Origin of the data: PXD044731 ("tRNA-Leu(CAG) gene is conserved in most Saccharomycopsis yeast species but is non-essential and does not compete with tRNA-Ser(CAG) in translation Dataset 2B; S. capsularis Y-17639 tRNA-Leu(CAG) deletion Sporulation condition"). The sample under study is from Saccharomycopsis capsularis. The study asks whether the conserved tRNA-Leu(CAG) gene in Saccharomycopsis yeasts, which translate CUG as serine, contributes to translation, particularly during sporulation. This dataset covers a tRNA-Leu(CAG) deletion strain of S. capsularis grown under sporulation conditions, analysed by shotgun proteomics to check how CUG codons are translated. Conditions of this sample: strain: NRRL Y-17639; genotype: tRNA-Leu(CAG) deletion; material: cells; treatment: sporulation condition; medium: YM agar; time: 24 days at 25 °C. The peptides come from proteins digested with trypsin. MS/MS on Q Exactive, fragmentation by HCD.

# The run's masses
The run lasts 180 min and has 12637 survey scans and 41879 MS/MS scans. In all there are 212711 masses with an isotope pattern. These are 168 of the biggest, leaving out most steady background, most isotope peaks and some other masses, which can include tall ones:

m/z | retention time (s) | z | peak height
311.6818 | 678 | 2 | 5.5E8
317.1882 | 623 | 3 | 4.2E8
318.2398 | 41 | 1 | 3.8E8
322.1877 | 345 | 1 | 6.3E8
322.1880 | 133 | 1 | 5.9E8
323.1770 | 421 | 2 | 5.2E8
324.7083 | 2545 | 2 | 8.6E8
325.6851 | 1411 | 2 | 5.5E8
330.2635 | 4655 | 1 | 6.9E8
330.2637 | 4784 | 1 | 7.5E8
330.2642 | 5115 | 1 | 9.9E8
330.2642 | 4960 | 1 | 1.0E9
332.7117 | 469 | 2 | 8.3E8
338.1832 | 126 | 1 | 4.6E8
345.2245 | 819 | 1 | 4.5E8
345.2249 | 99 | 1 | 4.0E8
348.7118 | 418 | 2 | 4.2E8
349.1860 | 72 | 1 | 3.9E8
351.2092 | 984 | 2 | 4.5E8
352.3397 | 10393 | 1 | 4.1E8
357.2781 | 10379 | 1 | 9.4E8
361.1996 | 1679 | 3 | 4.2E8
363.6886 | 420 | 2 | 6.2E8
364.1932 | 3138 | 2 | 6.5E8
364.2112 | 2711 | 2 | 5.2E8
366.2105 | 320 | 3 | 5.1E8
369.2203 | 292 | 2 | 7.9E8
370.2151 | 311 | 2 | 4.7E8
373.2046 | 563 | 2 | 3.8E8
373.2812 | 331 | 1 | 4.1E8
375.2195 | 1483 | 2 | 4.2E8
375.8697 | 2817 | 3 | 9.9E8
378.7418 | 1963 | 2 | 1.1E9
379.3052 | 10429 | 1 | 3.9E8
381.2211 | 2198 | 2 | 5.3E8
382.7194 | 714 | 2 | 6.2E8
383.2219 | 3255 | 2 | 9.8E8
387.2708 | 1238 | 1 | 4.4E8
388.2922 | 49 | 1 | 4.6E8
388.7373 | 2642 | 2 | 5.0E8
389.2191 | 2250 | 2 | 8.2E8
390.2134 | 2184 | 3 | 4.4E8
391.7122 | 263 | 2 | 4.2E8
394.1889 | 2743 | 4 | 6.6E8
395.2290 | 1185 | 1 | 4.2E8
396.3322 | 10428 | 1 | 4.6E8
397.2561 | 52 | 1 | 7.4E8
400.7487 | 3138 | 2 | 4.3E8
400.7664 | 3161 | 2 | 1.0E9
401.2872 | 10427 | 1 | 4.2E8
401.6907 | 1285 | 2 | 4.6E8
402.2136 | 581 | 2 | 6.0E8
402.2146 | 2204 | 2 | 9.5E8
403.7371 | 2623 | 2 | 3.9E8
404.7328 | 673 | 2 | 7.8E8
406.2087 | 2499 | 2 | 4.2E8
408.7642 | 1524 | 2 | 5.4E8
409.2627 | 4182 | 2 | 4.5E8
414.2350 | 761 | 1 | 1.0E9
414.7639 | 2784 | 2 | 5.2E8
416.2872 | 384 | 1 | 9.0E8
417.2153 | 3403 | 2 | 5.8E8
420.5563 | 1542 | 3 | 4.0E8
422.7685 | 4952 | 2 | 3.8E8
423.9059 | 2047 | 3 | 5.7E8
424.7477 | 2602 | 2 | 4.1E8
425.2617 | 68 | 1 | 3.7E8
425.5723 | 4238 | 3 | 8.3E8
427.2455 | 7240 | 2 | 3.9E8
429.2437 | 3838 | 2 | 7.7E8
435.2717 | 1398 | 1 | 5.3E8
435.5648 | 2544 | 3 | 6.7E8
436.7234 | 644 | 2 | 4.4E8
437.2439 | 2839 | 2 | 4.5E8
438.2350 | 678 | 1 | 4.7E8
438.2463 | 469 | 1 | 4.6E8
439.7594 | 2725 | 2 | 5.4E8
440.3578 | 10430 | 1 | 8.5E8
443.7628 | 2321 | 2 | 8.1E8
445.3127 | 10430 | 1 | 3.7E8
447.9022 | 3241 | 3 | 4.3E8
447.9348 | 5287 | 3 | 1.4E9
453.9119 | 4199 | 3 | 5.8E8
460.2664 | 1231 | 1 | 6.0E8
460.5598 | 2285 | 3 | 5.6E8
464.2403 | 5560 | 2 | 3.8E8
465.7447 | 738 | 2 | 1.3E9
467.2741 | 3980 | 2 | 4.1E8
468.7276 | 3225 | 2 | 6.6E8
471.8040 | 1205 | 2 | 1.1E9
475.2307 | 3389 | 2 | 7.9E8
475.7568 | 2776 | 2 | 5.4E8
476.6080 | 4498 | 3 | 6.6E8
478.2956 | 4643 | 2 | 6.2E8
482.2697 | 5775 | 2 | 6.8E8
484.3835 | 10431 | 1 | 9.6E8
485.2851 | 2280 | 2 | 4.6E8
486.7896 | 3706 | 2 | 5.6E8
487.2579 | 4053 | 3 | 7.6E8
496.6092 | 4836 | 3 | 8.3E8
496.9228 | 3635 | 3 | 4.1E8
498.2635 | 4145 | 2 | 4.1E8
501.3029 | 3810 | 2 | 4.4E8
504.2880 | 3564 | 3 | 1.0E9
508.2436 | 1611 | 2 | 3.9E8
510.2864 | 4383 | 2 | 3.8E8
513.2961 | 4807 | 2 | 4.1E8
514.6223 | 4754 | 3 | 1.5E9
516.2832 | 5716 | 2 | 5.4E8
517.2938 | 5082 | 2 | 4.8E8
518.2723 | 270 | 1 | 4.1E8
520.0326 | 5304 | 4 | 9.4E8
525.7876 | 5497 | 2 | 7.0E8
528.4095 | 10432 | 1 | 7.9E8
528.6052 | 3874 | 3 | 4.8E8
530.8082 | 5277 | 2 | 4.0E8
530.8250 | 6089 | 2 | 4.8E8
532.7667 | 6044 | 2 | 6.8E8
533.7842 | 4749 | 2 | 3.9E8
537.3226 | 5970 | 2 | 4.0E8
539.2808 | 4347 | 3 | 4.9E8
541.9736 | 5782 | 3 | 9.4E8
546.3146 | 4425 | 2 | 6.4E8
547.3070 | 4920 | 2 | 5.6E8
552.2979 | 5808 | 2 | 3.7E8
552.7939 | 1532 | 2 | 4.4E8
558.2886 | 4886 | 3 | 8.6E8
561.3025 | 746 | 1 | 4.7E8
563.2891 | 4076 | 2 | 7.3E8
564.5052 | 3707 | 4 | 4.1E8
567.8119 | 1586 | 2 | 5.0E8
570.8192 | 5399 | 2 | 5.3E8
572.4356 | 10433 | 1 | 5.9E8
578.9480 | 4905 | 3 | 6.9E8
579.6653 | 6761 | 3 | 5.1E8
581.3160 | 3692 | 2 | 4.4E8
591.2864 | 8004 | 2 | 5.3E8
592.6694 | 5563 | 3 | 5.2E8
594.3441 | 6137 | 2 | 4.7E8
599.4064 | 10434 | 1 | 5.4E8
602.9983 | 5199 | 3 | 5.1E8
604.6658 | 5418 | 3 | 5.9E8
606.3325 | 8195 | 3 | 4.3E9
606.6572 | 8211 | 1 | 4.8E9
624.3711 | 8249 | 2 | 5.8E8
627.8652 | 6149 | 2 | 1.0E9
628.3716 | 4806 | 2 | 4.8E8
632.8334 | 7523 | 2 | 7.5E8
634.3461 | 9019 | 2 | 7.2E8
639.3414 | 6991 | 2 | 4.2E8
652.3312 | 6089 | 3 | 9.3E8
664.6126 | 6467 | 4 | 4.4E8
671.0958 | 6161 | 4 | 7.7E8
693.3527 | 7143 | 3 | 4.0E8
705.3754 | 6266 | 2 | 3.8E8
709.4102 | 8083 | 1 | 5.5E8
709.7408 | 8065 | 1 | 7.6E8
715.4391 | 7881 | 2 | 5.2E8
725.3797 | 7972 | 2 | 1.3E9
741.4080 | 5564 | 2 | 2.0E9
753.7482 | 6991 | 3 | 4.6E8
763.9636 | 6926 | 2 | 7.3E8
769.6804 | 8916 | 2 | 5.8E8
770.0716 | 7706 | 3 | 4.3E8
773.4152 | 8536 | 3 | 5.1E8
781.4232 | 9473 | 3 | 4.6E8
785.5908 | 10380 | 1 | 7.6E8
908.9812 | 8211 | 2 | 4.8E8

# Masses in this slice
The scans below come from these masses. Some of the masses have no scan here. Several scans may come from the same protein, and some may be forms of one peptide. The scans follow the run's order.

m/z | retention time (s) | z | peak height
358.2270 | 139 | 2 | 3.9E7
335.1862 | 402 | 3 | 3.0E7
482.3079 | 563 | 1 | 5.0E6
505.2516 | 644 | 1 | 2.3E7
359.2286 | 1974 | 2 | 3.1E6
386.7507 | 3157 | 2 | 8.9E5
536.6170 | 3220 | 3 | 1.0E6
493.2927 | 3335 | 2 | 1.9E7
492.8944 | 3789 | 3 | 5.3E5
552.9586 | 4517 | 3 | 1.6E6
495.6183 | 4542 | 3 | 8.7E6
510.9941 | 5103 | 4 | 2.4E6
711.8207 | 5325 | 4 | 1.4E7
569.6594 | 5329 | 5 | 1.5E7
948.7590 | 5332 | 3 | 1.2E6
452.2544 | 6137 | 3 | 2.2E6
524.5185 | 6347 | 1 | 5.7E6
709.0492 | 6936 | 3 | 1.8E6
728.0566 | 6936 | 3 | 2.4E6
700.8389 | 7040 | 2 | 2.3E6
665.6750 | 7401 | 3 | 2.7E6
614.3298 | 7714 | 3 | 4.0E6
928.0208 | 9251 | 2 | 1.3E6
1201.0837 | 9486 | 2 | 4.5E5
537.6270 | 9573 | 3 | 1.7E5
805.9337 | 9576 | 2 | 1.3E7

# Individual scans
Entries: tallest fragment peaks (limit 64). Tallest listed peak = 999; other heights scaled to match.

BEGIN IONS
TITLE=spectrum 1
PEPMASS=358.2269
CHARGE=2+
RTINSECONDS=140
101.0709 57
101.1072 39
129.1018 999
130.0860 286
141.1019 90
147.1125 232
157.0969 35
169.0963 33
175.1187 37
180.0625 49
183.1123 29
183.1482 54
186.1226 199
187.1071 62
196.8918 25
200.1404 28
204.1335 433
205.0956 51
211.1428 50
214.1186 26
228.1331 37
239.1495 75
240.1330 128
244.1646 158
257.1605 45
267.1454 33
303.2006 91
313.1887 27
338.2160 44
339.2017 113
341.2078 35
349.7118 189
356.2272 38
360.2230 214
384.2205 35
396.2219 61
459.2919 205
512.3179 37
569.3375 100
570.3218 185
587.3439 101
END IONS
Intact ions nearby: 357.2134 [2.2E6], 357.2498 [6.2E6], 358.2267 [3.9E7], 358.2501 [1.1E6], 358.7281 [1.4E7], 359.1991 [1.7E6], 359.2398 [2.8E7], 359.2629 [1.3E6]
Peak labels: y1 +K (147.1125), y2 +G (204.1335), y3 +V (303.2006), y4 +G (360.2230), y5 +V (459.2919), y6 +Q (587.3439), b2 +KQ (257.1605), b3 +V (356.2272), b5 +GV (512.3179), b6 +G (569.3375), y1-H2O (129.1018), y1-NH3 (130.0860), y2-H2O (186.1226), y2-NH3 (187.1071), y6-NH3 (570.3218), b2-H2O (239.1495), b2-NH3 (240.1330), b3-H2O (338.2160), b3-NH3 (339.2017), b4-NH3 (396.2219), a1 (101.1072), precursor-NH3^2 (349.7118), int(VG) (157.0969), int(QV-CO) (200.1404), int(GVG) (214.1186), int(QV) (228.1331), int(VGVG) (313.1887), int(QVGV) (384.2205), Q immonium (101.0709)
Peptide: KQVGVGK
How sure: 99%

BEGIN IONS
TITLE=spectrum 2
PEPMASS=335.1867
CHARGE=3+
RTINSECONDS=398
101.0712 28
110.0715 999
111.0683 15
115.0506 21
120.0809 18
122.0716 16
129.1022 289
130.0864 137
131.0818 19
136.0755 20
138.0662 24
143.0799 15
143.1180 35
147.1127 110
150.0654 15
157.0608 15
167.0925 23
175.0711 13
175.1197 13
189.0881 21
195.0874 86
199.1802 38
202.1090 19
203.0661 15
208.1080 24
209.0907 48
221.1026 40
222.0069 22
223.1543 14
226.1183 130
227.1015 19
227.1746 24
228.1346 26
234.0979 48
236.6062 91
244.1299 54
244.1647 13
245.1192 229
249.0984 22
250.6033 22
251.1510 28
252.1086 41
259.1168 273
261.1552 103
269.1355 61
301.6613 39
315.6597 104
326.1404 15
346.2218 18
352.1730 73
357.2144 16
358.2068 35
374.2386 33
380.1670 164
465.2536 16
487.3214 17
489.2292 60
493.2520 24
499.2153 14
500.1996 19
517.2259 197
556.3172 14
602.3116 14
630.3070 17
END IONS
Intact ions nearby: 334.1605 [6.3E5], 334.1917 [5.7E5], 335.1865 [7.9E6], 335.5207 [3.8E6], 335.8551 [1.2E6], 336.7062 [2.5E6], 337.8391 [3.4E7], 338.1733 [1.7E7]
Peak labels: y1 +K (147.1127), y2 +N (261.1552), y2^2 (131.0818), y3 +L (374.2386), y4 +L (487.3214), y4^2 (244.1647), b2 +DK (244.1299), b5 +SAD (517.2259), b5^2 (259.1168), b6 +L (630.3070), b6^2 (315.6597), y1-H2O (129.1022), y1-NH3 (130.0864), y3-NH3 (357.2144), b2-H2O (226.1183), b2-NH3 (227.1015), b5-H2O (499.2153), b5-NH3 (500.1996), b5-NH3^2 (250.6033), a5 (489.2292), a6 (602.3116)
Peptide: DKSADLLNK
How sure: 70%
Also possible: anything else (confidence 30%)

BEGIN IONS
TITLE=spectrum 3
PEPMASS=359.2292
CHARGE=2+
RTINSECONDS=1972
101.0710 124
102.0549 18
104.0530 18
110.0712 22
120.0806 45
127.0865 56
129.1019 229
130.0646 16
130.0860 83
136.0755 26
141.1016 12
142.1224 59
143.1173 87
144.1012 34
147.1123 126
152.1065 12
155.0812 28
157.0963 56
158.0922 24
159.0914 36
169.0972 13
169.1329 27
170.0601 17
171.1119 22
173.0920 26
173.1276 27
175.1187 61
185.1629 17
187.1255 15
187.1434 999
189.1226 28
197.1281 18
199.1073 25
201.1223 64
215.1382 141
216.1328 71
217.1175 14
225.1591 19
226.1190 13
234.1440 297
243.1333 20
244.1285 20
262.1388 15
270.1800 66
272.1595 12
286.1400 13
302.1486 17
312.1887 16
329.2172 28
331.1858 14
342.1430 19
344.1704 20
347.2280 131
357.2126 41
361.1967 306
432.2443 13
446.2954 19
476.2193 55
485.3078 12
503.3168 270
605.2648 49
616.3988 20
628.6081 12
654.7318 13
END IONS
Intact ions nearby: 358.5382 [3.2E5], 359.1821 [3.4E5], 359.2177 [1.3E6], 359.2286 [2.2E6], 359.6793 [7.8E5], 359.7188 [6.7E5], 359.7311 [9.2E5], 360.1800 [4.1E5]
Peak labels: y1 +K (147.1123), y2 +S (234.1440), y3 +L (347.2280), y4 +V (446.2954), y5 +G (503.3168), y6 +I (616.3988), b2 +TI (215.1382), b3 +G (272.1595), y1-H2O (129.1019), y1-NH3 (130.0860), y2-H2O (216.1328), y2-NH3 (217.1175), y3-H2O (329.2172), y5-H2O (485.3078), b2-H2O (197.1281), a2 (187.1434), int(IG-CO) (143.1173), int(GV) (157.0963), int(IG) (171.1119), int(LS-CO) (173.1276), int(LS) (201.1223), int(IGV) (270.1800), int(GVLS) (357.2126)
Peptide: TIGVLSK
How sure: 90%
Also possible: TIGVISK (confidence 10%)

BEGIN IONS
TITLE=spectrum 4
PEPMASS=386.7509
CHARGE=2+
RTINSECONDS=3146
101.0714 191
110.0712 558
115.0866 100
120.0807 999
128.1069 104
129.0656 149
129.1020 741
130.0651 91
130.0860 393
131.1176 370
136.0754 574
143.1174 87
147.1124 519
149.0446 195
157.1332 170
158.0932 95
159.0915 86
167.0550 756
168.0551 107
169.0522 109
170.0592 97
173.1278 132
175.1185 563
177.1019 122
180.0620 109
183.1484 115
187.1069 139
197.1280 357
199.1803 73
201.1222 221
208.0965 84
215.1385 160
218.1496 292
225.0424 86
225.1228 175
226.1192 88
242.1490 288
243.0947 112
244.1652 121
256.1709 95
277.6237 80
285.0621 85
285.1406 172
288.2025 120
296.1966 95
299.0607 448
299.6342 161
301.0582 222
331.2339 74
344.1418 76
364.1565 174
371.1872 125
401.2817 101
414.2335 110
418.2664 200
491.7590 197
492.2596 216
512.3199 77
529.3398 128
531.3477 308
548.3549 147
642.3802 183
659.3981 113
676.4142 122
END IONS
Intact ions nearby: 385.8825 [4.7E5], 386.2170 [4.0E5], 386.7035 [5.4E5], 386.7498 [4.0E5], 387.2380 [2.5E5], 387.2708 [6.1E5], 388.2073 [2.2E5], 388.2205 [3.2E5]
Peak labels: y1 +K (147.1124), y3 +AI (331.2339), y4 +S (418.2664), y5 +L (531.3477), y7 +GA (659.3981), b3 +LGA (242.1490), y1-H2O (129.1020), y1-NH3 (130.0860), y4-NH3^2 (201.1222), y7-NH3 (642.3802), a2 (143.1174)
Peptide: LGALSAIK
How sure: 95%

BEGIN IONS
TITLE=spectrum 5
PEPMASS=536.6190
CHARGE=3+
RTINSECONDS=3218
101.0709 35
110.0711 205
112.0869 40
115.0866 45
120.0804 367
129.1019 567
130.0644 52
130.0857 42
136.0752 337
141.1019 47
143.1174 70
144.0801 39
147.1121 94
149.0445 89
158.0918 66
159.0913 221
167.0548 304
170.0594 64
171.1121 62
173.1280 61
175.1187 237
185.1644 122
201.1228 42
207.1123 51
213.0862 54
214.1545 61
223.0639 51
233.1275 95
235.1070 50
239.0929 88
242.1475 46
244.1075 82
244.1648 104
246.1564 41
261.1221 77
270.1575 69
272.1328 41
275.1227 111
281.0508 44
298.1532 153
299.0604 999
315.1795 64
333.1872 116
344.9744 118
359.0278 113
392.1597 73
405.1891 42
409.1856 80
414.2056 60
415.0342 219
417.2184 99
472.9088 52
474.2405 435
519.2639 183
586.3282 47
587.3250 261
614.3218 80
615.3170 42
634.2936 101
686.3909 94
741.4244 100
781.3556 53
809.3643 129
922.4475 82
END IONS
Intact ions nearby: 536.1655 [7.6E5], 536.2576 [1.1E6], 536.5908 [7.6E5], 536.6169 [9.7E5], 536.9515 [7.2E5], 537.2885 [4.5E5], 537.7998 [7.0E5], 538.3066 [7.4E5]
Peak labels: y1 +R (175.1187), y4 +GAN (417.2184), y5 +G (474.2405), y6 +I (587.3250), y7 +V (686.3909), b2 +HH (275.1227), b7 (809.3643), b7^2 (405.1891), b8 +I (922.4475), y1-NH3 (158.0918), y2-NH3 (272.1328), b4-NH3^2 (244.1075), Q immonium (101.0709), H immonium (110.0711), R-NH3 immonium (112.0869), F immonium (120.0804)
Peptide: HHTQTFGIVIGGANR
How sure: 99%

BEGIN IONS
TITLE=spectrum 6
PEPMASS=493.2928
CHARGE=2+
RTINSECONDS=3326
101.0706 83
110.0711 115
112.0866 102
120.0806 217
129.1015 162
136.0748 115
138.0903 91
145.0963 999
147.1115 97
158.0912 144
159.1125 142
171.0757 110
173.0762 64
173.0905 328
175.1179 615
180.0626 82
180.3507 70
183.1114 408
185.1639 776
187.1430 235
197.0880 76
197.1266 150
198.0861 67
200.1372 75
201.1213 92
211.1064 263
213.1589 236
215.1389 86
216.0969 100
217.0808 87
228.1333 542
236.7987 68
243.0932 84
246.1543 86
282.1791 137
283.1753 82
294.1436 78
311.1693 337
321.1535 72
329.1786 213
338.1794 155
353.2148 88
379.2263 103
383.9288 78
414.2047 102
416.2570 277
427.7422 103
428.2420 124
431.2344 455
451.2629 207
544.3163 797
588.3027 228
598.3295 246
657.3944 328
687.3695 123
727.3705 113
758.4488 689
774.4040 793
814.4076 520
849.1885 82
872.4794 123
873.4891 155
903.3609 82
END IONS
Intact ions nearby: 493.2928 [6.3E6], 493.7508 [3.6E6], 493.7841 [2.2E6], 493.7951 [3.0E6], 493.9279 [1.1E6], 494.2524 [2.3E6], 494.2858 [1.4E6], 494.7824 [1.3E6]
Peak labels: y1 +R (175.1179), y2 +A (246.1543), y4 +NA (431.2344), y5 +L (544.3163), y6 +L (657.3944), y7 +T (758.4488), y8 +N (872.4794), b2 +LN (228.1333), b3 +T (329.1786), y1-NH3 (158.0912), y4-NH3 (414.2047), y8-H2O^2 (427.7422), y8-NH3^2 (428.2420), b2-NH3 (211.1064), b3-H2O (311.1693), a2 (200.1372), R-NH3 immonium (112.0866)
Peptide: LNTLLNAAR
How sure: 99%

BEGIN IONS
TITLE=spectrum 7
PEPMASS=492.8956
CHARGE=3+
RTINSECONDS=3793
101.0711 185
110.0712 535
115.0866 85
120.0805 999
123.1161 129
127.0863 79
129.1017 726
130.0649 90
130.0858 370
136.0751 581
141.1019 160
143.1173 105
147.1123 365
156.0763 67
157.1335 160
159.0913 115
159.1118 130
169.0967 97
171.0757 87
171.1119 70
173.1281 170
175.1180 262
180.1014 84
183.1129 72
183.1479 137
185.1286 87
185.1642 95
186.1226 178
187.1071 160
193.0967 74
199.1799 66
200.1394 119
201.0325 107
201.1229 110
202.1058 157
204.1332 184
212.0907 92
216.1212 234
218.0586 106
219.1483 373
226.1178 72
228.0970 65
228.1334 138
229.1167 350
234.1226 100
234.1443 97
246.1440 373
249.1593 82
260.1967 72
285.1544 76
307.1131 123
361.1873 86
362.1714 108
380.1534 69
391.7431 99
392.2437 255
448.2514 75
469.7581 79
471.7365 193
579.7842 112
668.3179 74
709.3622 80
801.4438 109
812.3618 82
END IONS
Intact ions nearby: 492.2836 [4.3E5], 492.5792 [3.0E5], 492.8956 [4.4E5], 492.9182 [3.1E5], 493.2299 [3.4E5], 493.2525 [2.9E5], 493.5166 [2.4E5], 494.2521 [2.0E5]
Peak labels: y1 +K (147.1123), y2 +G (204.1332), y4 +PF (448.2514), y6 +FN (709.3622), y11^2 (579.7842), b2 +GC[Carbamidomethyl] (218.0586), y1-H2O (129.1017), y1-NH3 (130.0858), y2-H2O (186.1226), y2-NH3 (187.1071), int(AGP) (226.1178), H immonium (110.0712), F immonium (120.0805)
Peptide: GC[Carbamidomethyl]TSAGPHFNPFGK
How sure: 85%
Also possible: anything else (confidence 15%)

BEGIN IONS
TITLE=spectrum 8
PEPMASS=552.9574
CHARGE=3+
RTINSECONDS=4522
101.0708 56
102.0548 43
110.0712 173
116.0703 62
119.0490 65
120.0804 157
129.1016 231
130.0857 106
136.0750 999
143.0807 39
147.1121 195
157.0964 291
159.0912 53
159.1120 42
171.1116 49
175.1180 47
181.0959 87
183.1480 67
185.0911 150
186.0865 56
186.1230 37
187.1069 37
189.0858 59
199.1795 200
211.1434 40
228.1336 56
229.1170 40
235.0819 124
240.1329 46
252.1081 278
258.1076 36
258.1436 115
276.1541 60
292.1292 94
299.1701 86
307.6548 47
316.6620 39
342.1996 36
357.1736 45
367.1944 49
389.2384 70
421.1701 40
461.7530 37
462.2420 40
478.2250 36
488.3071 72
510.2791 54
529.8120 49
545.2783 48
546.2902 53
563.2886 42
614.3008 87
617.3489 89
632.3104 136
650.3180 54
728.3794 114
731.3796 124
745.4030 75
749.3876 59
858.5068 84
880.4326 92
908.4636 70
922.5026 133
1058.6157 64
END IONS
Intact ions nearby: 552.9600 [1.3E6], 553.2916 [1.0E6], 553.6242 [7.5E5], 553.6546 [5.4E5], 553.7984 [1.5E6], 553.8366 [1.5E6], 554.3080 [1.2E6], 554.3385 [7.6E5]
Peak labels: y1 +K (147.1121), y2 +E (276.1541), y3 +I (389.2384), y4 +V (488.3071), y5 +E (617.3489), y6 +Q (745.4030), y7 +Y (908.4636), b2 +NH (252.1081), b4 +PI (462.2420), b5 +T (563.2886), b6 +S (650.3180), b7 +V (749.3876), y1-H2O (129.1016), y1-NH3 (130.0857), y2-H2O (258.1436), y6-NH3 (728.3794), b2-NH3 (235.0819), b5-H2O (545.2783), b6-H2O (632.3104), b6-H2O^2 (316.6620), b7-H2O (731.3796), int(SV-CO) (159.1120), int(PI-CO) (183.1480), int(SV) (187.1069), int(TS) (189.0858), int(PI) (211.1434), int(EV) (229.1170), int(QE) (258.1076), int(YQ) (292.1292), int(EVI) (342.1996), int(QEV) (357.1736), int(YQE) (421.1701), int(SVYQ) (478.2250), Q immonium (101.0708), E immonium (102.0548), H immonium (110.0712), Y immonium (136.0750)
Peptide: NHPITSVYQEVIEK
How sure: 99%

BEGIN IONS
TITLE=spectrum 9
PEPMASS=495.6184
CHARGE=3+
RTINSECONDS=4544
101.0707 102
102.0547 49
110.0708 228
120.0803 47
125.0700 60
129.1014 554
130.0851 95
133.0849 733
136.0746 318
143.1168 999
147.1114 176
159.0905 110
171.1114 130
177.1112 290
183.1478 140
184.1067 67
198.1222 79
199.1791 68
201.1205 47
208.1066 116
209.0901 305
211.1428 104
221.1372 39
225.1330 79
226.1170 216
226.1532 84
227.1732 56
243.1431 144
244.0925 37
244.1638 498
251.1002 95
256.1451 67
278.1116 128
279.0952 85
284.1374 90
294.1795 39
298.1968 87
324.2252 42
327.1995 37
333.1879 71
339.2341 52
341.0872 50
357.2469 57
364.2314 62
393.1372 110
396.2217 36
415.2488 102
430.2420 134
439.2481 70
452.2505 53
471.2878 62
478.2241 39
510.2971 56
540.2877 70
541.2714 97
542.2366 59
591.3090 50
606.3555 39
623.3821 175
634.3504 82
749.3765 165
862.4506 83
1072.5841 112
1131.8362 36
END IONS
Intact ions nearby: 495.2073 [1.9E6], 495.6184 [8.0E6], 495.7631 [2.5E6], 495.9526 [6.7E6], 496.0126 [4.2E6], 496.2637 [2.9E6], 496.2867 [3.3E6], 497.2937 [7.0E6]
Peak labels: y1 +K (147.1114), y2 +P (244.1638), y3 +L (357.2469), y4 +N (471.2878), y5 +Y (634.3504), y6 +D (749.3765), y9 +PII (1072.5841), b5 (510.2971), b6 +I (623.3821), y1-NH3 (130.0851), y2-H2O (226.1532), y3-H2O (339.2341), b4-NH3 (396.2217), b4-H2O^2 (198.1222), b6-NH3 (606.3555), a2 (129.1014), a3 (243.1431), int(PII) (324.2252), int(DYN) (393.1372), int(PIID) (439.2481), Y immonium (136.0746)
Peptide: GVNK[Methyl]PIIDYNLPK
How sure: 45%
Also possible: anything else (confidence 55%)

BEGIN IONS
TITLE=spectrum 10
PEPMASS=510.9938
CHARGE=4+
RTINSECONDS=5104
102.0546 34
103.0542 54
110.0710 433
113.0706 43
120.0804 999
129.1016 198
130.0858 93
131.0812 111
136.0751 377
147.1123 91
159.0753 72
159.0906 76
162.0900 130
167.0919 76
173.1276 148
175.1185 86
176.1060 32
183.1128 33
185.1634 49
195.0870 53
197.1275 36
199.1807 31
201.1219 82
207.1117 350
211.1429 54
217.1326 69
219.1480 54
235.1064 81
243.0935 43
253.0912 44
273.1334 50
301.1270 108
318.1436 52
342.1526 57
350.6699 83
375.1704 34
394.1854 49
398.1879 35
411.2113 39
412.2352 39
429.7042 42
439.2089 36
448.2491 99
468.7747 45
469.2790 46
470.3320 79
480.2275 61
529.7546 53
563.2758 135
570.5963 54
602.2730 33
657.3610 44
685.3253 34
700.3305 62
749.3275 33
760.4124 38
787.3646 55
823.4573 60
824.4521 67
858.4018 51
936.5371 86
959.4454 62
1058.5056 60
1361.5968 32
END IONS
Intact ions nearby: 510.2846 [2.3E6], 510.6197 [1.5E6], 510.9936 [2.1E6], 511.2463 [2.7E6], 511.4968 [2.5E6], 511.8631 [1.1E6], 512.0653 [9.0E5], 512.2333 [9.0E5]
Peak labels: y1 +R (175.1185), y4 +TTA (448.2491), y5 +D (563.2758), y6 +H (700.3305), y6^2 (350.6699), y7 +S (787.3646), y7^2 (394.1854), y8 +A (858.4018), y8^2 (429.7042), y9 +T (959.4454), y9^2 (480.2275), y10 +V (1058.5056), y15^3 (570.5963), b2 +FS (235.1064), y5-H2O^2 (273.1334), y6-NH3^2 (342.1526), a2 (207.1117), int(AS-CO) (131.0812), int(AS) (159.0753), int(GH-CO) (167.0919), int(VT-CO) (173.1276), int(VT-H2O) (183.1128), int(GH) (195.0870), int(VT) (201.1219), int(HD) (253.0912), int(HY) (301.1270), int(PFGH) (439.2089), H immonium (110.0710), F immonium (120.0804), Y immonium (136.0751)
Peptide: FSPFGHYFVTASHDTTAR
How sure: 99%

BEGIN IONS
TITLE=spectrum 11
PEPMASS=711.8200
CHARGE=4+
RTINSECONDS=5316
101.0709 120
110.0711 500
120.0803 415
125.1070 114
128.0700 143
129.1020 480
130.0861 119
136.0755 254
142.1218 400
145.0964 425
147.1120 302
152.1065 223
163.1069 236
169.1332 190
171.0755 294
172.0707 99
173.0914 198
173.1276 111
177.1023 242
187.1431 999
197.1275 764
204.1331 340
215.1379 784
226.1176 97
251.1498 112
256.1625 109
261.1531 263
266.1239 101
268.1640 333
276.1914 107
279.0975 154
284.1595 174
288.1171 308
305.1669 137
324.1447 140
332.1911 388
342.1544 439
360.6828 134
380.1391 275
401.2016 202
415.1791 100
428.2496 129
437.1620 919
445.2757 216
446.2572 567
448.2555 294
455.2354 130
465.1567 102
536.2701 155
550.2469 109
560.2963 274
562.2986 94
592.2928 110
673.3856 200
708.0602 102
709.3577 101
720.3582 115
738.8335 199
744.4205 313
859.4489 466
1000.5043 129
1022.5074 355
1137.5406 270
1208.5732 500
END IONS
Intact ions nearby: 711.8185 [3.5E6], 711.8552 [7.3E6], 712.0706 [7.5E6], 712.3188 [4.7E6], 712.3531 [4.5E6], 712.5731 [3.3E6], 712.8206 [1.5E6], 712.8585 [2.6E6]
Against scan 7, the neutral mass is about 1367.59 Da heavier. The peaks in common include scan 7's y1, y2, y4 and y6.
Peak labels: y1 +K (147.1120), y2 +G (204.1331), y4 +PF (448.2555), y5 +N (562.2986), y6 +F (709.3577), y9 +GPH (1000.5043), y10^2 +A (536.2701), y14^2 (738.8335), b3 +GFH (342.1544), b4 +I (455.2354), b5 +H (592.2928), b6 +Q (720.3582), b6^2 (360.6828), y1-H2O (129.1020), y1-NH3 (130.0861), b3-H2O (324.1447), a2 (177.1023), int(AGP) (226.1176), Q immonium (101.0709), H immonium (110.0711), F immonium (120.0803)
Peptide: GFHIHQFGDNTNGC[Carbamidomethyl]TSAGPHFNPFGK
How sure: 90%

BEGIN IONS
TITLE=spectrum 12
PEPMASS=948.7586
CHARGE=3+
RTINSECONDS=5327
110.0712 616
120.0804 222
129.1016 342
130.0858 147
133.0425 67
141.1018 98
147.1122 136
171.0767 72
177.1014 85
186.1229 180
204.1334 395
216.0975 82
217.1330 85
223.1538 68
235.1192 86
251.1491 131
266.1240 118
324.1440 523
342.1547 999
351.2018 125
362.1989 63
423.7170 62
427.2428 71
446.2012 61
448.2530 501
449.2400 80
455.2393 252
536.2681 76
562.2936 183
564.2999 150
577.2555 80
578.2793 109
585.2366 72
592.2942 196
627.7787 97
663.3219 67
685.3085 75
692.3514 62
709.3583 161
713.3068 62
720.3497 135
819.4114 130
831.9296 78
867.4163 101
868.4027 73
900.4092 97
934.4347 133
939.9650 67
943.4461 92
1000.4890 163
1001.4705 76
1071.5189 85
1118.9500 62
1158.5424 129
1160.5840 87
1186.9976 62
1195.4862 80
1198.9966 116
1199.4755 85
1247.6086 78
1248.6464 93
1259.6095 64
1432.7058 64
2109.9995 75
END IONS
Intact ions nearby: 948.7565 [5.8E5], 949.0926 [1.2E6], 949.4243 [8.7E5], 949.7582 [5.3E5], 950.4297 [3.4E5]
Same neutral mass as scan 11, at another charge and at about the same time. The peaks in common include scan 11's b6, y1, y2, y4, y5, y6, y9 and y10^2.
Peak labels: y1 +K (147.1122), y2 +G (204.1334), y3 +F (351.2018), y4 +P (448.2530), y5 +N (562.2936), y6 +F (709.3583), y7^2 +H (423.7170), y9 +GP (1000.4890), y10 +A (1071.5189), y10^2 (536.2681), y11 +S (1158.5424), y12 +T (1259.6095), b3 +GFH (342.1547), b4 +I (455.2393), b5 +H (592.2942), b6 +Q (720.3497), b7 +F (867.4163), b10^2 +GDN (577.2555), b11^2 +T (627.7787), b13^2 +NG (713.3068), b22^2 (1198.9966), y1-H2O (129.1016), y1-NH3 (130.0858), y2-H2O (186.1229), y22-NH3^2 (1186.9976), b3-H2O (324.1440), a2 (177.1014), a4 (427.2428), a5 (564.2999), int(NT) (216.0975), int(HI-CO) (223.1538), int(PH) (235.1192), int(HI) (251.1491), int(HQ) (266.1240), H immonium (110.0712), F immonium (120.0804), C(cam) immonium (133.0425)
Peptide: GFHIHQFGDNTNGC[Carbamidomethyl]TSAGPHFNPFGK
How sure: 99%

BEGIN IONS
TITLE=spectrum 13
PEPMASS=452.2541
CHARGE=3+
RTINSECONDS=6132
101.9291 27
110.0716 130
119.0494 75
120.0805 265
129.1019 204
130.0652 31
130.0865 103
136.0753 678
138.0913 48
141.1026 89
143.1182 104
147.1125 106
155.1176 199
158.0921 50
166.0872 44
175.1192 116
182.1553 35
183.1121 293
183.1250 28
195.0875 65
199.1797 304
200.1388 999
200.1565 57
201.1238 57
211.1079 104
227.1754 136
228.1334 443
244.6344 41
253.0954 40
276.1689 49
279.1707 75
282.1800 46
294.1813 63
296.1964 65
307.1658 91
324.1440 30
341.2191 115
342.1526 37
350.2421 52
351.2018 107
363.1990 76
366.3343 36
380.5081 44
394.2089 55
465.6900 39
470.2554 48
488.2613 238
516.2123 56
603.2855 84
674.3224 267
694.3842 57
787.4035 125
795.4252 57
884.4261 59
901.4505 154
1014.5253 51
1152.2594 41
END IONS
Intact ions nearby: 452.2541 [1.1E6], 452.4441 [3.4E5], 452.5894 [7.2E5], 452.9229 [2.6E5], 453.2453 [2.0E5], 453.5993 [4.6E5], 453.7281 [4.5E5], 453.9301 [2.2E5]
Peak labels: y1 +K (147.1125), y2 +F (294.1813), y3 +G (351.2018), y4 +H (488.2613), y4^2 (244.6344), y5 +D (603.2855), y6 +A (674.3224), y7 +I (787.4035), y7^2 (394.2089), y8 +N (901.4505), y9 +L (1014.5253), b2 +NL (228.1334), b3 +I (341.2191), y1-H2O (129.1019), y1-NH3 (130.0865), y2-H2O (276.1689), y8-NH3 (884.4261), b2-NH3 (211.1079), a2 (200.1388), int(HG) (195.0875), int(LI-CO) (199.1797), int(LI) (227.1754), int(HGF) (342.1526), H immonium (110.0716), F immonium (120.0805)
Peptide: NLILNIADHGFK
How sure: 99%

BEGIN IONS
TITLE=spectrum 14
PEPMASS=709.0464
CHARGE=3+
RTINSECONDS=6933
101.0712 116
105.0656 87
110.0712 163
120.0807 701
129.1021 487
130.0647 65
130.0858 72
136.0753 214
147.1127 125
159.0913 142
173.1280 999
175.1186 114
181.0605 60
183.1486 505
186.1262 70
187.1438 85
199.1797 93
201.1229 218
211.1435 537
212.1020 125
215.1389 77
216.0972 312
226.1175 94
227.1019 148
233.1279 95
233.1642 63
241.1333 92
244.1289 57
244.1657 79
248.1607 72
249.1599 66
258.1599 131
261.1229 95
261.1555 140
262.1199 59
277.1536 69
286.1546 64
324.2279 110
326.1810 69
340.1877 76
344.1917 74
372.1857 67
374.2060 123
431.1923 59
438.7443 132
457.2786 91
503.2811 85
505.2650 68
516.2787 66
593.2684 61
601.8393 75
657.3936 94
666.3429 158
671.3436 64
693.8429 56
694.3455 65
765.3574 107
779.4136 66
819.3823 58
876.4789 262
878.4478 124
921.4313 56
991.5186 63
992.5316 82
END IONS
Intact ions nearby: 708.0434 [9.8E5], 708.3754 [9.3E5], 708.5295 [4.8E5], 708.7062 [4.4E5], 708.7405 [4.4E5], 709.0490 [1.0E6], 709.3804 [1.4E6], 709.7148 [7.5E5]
Peak labels: y1 +K (147.1127), y2 +N (261.1555), y4 +LE (503.2811), y5 +Y (666.3429), y7 +PI (876.4789), y7^2 (438.7443), b2 +SI (201.1229), b6 (657.3936), y1-H2O (129.1021), y1-NH3 (130.0858), y2-NH3 (244.1289), y3-H2O (372.1857), a2 (173.1280), int(NTK-H2O) (326.1810), int(NTK) (344.1917), int(IPY) (374.2060), int(INTK) (457.2786), int(PYFNA) (593.2684), F immonium (120.0807), Y immonium (136.0753)
Peptide: SINTKIPYFNAPIYLENK
How sure: 90%

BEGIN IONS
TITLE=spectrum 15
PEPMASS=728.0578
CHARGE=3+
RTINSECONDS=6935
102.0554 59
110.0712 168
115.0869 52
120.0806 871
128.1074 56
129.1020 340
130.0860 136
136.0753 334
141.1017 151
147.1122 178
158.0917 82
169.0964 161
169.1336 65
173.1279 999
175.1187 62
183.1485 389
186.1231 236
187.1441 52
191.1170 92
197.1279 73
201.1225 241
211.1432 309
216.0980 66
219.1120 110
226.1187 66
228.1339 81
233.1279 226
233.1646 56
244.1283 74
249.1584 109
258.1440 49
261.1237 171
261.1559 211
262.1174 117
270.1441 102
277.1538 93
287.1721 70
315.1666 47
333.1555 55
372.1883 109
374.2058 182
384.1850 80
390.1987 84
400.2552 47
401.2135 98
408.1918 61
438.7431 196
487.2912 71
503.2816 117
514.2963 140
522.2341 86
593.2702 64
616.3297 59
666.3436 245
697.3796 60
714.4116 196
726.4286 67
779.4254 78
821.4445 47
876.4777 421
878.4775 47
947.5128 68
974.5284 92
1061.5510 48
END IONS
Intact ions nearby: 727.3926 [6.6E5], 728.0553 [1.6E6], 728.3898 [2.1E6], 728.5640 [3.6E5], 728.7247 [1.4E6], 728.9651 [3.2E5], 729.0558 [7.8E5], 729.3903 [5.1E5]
Compared with scan 14, the neutral mass is about 57.03 Da heavier. The peaks in common include that scan's b2, y1, y2, y4, y5, y7 and y7^2. Moved by the same mass: scan 14's b6 to 714.4116.
Peak labels: y1 +K (147.1122), y2 +N (261.1559), y3 +E (390.1987), y4 +L (503.2816), y5 +Y (666.3436), y6 +I (779.4254), y7 +P (876.4777), y7^2 (438.7431), y8 +A (947.5128), y9 +N (1061.5510), b2 +SI (201.1225), b3 +N (315.1666), b6 +TK[Carbamidomethyl]I (714.4116), b8 +PY (974.5284), y1-H2O (129.1020), y1-NH3 (130.0860), y2-NH3 (244.1283), y3-H2O (372.1883), b6-NH3 (697.3796), a2 (173.1279), a3 (287.1721), int(AP-CO) (141.1017), int(AP) (169.0964), int(IP-CO) (183.1485), int(IP) (211.1432), int(NT) (216.0980), int(IN) (228.1339), int(PY-CO) (233.1279), int(IY-CO) (249.1584), int(PY) (261.1237), int(FN) (262.1174), int(IY) (277.1538), int(FNA) (333.1555), int(IPY) (374.2058), int(TK[Carbamidomethyl]I) (400.2552), int(NTK[Carbamidomethyl]) (401.2135), int(PYF) (408.1918), int(PIYL) (487.2912), int(INTK[Carbamidomethyl]) (514.2963), int(PYFN) (522.2341), int(PYFNA) (593.2702), int(PIYLE) (616.3297), E immonium (102.0554), F immonium (120.0806), Y immonium (136.0753)
Peptide: SINTK[Carbamidomethyl]IPYFNAPIYLENK
How sure: 70%
Also possible: anything else (confidence 30%)

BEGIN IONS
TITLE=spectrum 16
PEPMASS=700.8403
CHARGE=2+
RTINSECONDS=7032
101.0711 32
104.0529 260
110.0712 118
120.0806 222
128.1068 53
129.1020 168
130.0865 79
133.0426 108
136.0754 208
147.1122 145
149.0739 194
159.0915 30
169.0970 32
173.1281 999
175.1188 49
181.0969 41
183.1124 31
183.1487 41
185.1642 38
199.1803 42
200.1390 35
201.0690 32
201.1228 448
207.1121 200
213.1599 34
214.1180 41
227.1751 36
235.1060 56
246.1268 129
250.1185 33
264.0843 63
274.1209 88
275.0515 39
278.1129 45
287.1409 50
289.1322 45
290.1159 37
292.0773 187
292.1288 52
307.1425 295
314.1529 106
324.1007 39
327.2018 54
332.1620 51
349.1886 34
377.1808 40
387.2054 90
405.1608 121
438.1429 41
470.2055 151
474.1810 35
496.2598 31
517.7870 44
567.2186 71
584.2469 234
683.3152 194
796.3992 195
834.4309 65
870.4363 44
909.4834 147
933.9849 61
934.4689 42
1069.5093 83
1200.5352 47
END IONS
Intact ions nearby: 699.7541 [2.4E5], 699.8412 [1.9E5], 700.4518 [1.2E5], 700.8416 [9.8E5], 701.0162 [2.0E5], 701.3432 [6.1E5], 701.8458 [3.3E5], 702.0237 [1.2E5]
Peak labels: y1 +K (147.1122), y2 +C[Carbamidomethyl] (307.1425), y3 +Y (470.2055), y4 +N (584.2469), y5 +V (683.3152), y6 +L (796.3992), y7 +L (909.4834), y8 +C[Carbamidomethyl] (1069.5093), b2 +SI (201.1228), b3 +M (332.1620), y1-H2O (129.1020), y1-NH3 (130.0865), y2-H2O (289.1322), y2-NH3 (290.1159), y4-NH3 (567.2186), b2-H2O (183.1124), b3-H2O (314.1529), b4-H2O (474.1810), a2 (173.1281), int(LV-CO) (185.1642), int(LL-CO) (199.1803), int(LV) (213.1599), int(VN) (214.1180), int(LL) (227.1751), int(C[Carbamidomethyl]L-CO) (246.1268), int(NY-CO) (250.1185), int(MC[Carbamidomethyl]-CO) (264.0843), int(C[Carbamidomethyl]L) (274.1209), int(NY) (278.1129), int(MC[Carbamidomethyl]) (292.0773), int(YC[Carbamidomethyl]) (324.1007), int(LVN) (327.2018), int(VNY) (377.1808), int(C[Carbamidomethyl]LL) (387.2054), int(IMC[Carbamidomethyl]) (405.1608), int(NYC[Carbamidomethyl]) (438.1429), M immonium (104.0529), C(cam) immonium (133.0426), Y immonium (136.0754)
Peptide: SIMC[Carbamidomethyl]LLVNYC[Carbamidomethyl]K
How sure: 99%

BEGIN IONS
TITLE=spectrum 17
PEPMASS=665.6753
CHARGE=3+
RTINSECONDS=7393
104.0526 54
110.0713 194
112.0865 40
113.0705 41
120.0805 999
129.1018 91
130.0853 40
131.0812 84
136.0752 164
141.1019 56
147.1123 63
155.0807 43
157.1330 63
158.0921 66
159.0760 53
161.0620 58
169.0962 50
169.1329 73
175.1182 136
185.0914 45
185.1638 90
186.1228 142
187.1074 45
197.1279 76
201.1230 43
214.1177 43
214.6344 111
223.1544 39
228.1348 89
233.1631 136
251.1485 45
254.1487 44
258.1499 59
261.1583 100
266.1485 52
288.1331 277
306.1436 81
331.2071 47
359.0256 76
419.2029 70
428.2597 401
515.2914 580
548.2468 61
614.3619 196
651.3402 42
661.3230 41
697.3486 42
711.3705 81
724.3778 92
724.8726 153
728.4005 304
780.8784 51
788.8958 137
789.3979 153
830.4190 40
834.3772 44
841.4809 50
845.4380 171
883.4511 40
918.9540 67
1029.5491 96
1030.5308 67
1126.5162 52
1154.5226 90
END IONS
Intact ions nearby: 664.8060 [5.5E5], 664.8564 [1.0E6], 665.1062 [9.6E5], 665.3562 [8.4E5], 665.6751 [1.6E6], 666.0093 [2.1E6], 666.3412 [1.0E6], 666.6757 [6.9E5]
Peak labels: y1 +R (175.1182), y3 +VG (331.2071), y4 +P (428.2597), y4^2 (214.6344), y5 +S (515.2914), y5^2 (258.1499), y6 +V (614.3619), y7 +N (728.4005), y8 +I (841.4809), y10 +GM (1029.5491), y13^2 +FRN[Deamidated] (724.3778), y14^2 +E (788.8958), y15^2 +I (845.4380), b2 +GT (159.0760), b3 +F (306.1436), b10 (1154.5226), y1-NH3 (158.0921), y7-NH3 (711.3705), b3-H2O (288.1331), a2 (131.0812), int(VS-H2O) (169.0962), int(PV-CO) (169.1329), int(SP) (185.0914), int(NV-CO) (186.1228), int(VS) (187.1074), int(PV) (197.1279), int(NV) (214.1177), int(IN) (228.1348), int(FI-CO) (233.1631), int(PVG) (254.1487), int(FI) (261.1583), int(FRN[Deamidated]) (419.2029), int(EFRN[Deamidated]) (548.2468), M immonium (104.0526), R-NH3 immonium (112.0865), F immonium (120.0805), y14^2 isotope (789.3979)
Peptide: GTFIEFRN[Deamidated]GMINVSPVGR
How sure: 95%

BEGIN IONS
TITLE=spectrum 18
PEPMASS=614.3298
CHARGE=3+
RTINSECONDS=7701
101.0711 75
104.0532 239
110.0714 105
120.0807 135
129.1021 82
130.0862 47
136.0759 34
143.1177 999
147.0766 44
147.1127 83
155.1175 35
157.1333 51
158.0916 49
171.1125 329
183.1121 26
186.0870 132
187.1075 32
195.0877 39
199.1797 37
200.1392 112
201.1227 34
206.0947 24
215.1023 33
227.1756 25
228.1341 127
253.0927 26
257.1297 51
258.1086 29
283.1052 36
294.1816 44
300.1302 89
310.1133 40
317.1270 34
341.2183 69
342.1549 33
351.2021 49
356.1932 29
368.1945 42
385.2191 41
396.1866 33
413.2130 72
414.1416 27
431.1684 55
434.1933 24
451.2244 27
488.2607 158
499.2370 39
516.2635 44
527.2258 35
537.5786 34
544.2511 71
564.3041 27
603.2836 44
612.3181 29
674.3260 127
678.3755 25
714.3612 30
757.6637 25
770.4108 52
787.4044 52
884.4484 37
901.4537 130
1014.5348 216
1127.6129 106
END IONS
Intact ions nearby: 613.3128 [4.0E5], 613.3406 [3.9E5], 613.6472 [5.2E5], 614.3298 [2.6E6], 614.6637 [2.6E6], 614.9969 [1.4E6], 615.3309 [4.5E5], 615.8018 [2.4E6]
Relative to scan 13, the neutral mass is about 486.23 Da heavier. The peaks in common include scan 13's y2, y3, y4, y5, y6, y7, y8 and y9. Moved by the same mass: scan 13's b2 to 714.3612 (b7 here).
Peak labels: y1 +K (147.1127), y2 +F (294.1816), y3 +G (351.2021), y4 +H (488.2607), y5 +D (603.2836), y6 +A (674.3260), y7 +I (787.4044), y8 +N (901.4537), y8^2 (451.2244), y9 +L (1014.5348), y10 +I (1127.6129), y10^2 (564.3041), y14^2 (770.4108), b2 +AV (171.1125), b7 (714.3612), y1-H2O (129.1021), y1-NH3 (130.0862), a2 (143.1177), int(GQ-CO) (158.0916), int(GQ) (186.0870), int(HG) (195.0877), int(LI-CO) (199.1797), int(NL-CO) (200.1392), int(LI) (227.1756), int(NL) (228.1341), int(DH) (253.0927), int(GQN) (300.1302), int(DHG) (310.1133), int(MGQ) (317.1270), int(NLI) (341.2183), int(HGF) (342.1549), int(QNL) (356.1932), int(GQNL) (413.2130), int(MGQN) (431.1684), Q immonium (101.0711), M immonium (104.0532), H immonium (110.0714), F immonium (120.0807)
Peptide: AVMGQNLILNIADHGFK
How sure: 99%

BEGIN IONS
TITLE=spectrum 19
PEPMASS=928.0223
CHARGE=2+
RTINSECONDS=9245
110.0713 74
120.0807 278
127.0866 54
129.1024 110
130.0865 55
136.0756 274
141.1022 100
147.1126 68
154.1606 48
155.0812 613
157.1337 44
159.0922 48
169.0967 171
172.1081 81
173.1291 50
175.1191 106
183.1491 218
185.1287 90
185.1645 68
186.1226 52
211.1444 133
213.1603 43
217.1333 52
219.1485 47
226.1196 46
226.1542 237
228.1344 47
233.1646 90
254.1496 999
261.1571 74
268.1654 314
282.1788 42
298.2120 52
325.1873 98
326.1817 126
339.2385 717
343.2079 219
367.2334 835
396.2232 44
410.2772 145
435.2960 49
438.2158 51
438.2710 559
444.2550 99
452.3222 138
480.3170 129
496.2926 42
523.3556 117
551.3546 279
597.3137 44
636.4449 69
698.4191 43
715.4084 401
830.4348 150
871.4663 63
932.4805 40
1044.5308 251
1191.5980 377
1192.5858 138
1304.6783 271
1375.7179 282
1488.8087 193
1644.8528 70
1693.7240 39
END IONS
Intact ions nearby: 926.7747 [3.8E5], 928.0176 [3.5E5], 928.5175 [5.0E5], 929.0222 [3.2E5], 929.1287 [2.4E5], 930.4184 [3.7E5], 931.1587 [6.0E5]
Peak labels: y1 +R (175.1191), y3 +PA (343.2079), y4 +T (444.2550), y7 +GTL (715.4084), y8 +D (830.4348), y10 +DV (1044.5308), y11 +F (1191.5980), y12 +L (1304.6783), y13 +A (1375.7179), y14 +I (1488.8087), b2 +IP (211.1444), b3 +G (268.1654), b4 +V (367.2334), b5 +I (480.3170), b6 +A (551.3546), y3-NH3 (326.1817), a2 (183.1491), a4 (339.2385), a5 (452.3222), a6 (523.3556), int(PG-CO) (127.0866), int(PA-CO) (141.1022), int(PG) (155.0812), int(IA-CO) (157.1337), int(PA) (169.0967), int(IA) (185.1287), int(VI-CO) (185.1645), int(VI) (213.1603), int(LF-CO) (233.1646), int(PGV) (254.1496), int(LF) (261.1571), int(IAL) (298.2120), int(PGVIA) (438.2710), F immonium (120.0807)
Peptide: IPGVIALFDVDGTLTPAR
How sure: 99%

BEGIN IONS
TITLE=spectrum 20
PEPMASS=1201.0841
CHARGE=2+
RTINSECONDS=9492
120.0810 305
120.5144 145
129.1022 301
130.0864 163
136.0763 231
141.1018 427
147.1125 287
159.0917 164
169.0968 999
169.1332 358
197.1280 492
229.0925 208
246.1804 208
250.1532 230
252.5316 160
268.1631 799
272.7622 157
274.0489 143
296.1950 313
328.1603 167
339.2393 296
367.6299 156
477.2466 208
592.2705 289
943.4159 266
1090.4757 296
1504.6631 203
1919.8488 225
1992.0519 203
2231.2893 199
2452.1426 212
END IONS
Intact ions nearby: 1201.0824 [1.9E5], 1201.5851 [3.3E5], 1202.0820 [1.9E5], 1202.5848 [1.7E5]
Peak labels: y1 +K (147.1125), y2 +V (246.1804), y4 +C[Carbamidomethyl]A (477.2466), y5 +D (592.2705), y8 +STY (943.4159), y9 +F (1090.4757), b2 +AP (169.0968), b3 +V (268.1631), y1-H2O (129.1022), y1-NH3 (130.0864), b3-H2O (250.1532), a2 (141.1018), int(PV-CO) (169.1332), int(PV) (197.1280), int(GGN) (229.0925), int(PVV) (296.1950), int(VGGN) (328.1603), F immonium (120.0810), Y immonium (136.0763), W immonium (159.0917)
Peptide: APVVGGNFGVWGGLFSTYDC[Carbamidomethyl]AVK
How sure: 90%

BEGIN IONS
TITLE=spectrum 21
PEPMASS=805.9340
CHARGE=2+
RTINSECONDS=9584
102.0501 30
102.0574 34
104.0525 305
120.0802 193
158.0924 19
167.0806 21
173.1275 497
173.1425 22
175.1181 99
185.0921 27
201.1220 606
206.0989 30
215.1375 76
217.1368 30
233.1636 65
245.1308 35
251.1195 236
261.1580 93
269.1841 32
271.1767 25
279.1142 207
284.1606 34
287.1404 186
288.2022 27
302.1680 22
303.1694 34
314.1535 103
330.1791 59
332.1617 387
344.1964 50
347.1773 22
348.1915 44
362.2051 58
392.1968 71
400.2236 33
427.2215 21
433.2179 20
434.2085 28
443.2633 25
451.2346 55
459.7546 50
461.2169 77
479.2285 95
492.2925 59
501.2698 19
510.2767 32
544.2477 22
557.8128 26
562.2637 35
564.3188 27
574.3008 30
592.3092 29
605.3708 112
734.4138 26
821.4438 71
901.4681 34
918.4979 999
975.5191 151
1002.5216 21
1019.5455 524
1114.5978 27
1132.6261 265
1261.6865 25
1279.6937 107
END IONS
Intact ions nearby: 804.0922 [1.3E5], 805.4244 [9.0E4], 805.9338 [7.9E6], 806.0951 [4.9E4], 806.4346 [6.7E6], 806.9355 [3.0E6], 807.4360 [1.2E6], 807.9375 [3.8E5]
Peak labels: y1 +R (175.1181), y2 +L (288.2022), y4 +GF (492.2925), y5 +L (605.3708), y6 +E (734.4138), y7 +S (821.4438), y8 +P (918.4979), y8^2 (459.7546), y9 +T (1019.5455), y9^2 (510.2767), y10 +L (1132.6261), y11 +F (1279.6937), b2 +SL (201.1220), b3 +M (332.1617), b4 +F (479.2285), b5 +L (592.3092), y1-NH3 (158.0924), y2-NH3 (271.1767), y8-NH3 (901.4681), y8-NH3^2 (451.2346), y9-NH3 (1002.5216), y9-H2O^2 (501.2698), y10-H2O^2 (557.8128), y11-H2O (1261.6865), b3-H2O (314.1535), b4-H2O (461.2169), b5-H2O (574.3008), a2 (173.1275), a5 (564.3188), int(PS-H2O) (167.0806), int(PS) (185.0921), int(LT) (215.1375), int(LM-CO) (217.1368), int(FL-CO) (233.1636), int(LM) (245.1308), int(MF-CO) (251.1195), int(FL) (261.1580), int(MF) (279.1142), int(FLT-H2O) (344.1964), int(FLT) (362.2051), int(LMF) (392.1968), M immonium (104.0525), F immonium (120.0802)
Peptide: SLMFLTPSELGFLR
How sure: 99%

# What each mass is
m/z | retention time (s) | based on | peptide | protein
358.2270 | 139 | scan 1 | KQVGVGK | S16a (A0AAV5QHH3)
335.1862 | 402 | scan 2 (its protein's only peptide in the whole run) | DKSADLLNK (uncertain) | Uncharacterized protein (A0AAV5QHA5), if the peptide is right (rests on one peptide)
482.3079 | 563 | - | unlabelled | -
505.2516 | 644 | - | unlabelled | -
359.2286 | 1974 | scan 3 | TIGVLSK | Dynamin-related GTPase (A0AAV5QE43)
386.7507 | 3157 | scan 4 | LGALSAIK | Mitochondrial import inner membrane translocase subunit TIM17 (A0AAV5QRW0)
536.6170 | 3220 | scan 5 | HHTQTFGIVIGGANR | ATP-dependent RNA helicase (A0AAV5QP51)
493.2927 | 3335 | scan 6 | LNTLLNAAR | Nam8 protein (A0AAV5QWE2)
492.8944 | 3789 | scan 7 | GC[Carbamidomethyl]TSAGPHFNPFGK | Superoxide dismutase [Cu-Zn] (A0AAV5QKD6)
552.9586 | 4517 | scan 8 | NHPITSVYQEVIEK | INT6
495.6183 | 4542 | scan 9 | GVNK[Methyl]PIIDYNLPK (only a guess) | GPI ethanolamine phosphate transferase 1 (A0AAV5QHK0), if the peptide is right
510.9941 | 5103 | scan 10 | FSPFGHYFVTASHDTTAR | Chromatin modification protein (A0AAV5QMY1)
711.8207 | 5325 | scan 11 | GFHIHQFGDNTNGC[Carbamidomethyl]TSAGPHFNPFGK | Superoxide dismutase [Cu-Zn] (A0AAV5QKD6)
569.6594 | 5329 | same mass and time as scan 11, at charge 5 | GFHIHQFGDNTNGC[Carbamidomethyl]TSAGPHFNPFGK | Superoxide dismutase [Cu-Zn] (A0AAV5QKD6)
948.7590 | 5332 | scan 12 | GFHIHQFGDNTNGC[Carbamidomethyl]TSAGPHFNPFGK | Superoxide dismutase [Cu-Zn] (A0AAV5QKD6)
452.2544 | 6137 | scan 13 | NLILNIADHGFK | 6-phosphogluconate dehydrogenase, decarboxylating (A0AAV5QPG0)
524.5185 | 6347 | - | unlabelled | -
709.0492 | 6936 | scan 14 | SINTKIPYFNAPIYLENK | H/ACA ribonucleoprotein complex subunit (A0AAV5QG85)
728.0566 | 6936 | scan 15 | SINTK[Carbamidomethyl]IPYFNAPIYLENK (uncertain) | H/ACA ribonucleoprotein complex subunit (A0AAV5QG85), if the peptide is right
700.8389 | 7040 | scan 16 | SIMC[Carbamidomethyl]LLVNYC[Carbamidomethyl]K | Dynamin-related GTPase (A0AAV5QE43)
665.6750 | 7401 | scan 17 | GTFIEFRN[Deamidated]GMINVSPVGR | Phosphomannomutase (A0AAV5QFT5)
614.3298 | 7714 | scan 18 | AVMGQNLILNIADHGFK | 6-phosphogluconate dehydrogenase, decarboxylating (A0AAV5QPG0)
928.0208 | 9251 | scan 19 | IPGVIALFDVDGTLTPAR | Phosphomannomutase (A0AAV5QFT5)
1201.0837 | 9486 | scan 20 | APVVGGNFGVWGGLFSTYDC[Carbamidomethyl]AVK | Mitochondrial import inner membrane translocase subunit TIM17 (A0AAV5QRW0)
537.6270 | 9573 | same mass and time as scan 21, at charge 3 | SLMFLTPSELGFLR | ATP-dependent RNA helicase (A0AAV5QP51)
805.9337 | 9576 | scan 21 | SLMFLTPSELGFLR | ATP-dependent RNA helicase (A0AAV5QP51)

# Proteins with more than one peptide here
- Scans 3 and 16: 2 peptides of Dynamin-related GTPase (DASC09_001610, A0AAV5QE43, Saccharomycopsis crataegensis). These scans cover residues 239-245 and 763-773 of its 825 residues.
- Scans 4 and 20: 2 peptides of Mitochondrial import inner membrane translocase subunit TIM17 (DASC09_044720, A0AAV5QRW0, Saccharomycopsis crataegensis). These scans cover residues 51-58 and 61-83 of its 156 residues.
- Scans 5 and 21: 2 peptides of ATP-dependent RNA helicase (DASC09_038590, A0AAV5QP51, Saccharomycopsis crataegensis). These scans cover residues 217-231 and 467-480 of its 585 residues.
- Scans 7, 11 and 12: 2 peptides of Superoxide dismutase [Cu-Zn] (DASC09_023570, A0AAV5QKD6, Saccharomycopsis crataegensis). These scans cover residues 45-70 of its 154 residues.
- Scans 13 and 18: 2 peptides of 6-phosphogluconate dehydrogenase, decarboxylating (DASC09_037920, A0AAV5QPG0, Saccharomycopsis crataegensis). These scans cover residues 13-29 of its 492 residues.
- Scans 17 and 19: 2 peptides of Phosphomannomutase (DASC09_009370, A0AAV5QFT5, Saccharomycopsis crataegensis). These scans cover residues 9-26 and 122-139 of its 254 residues.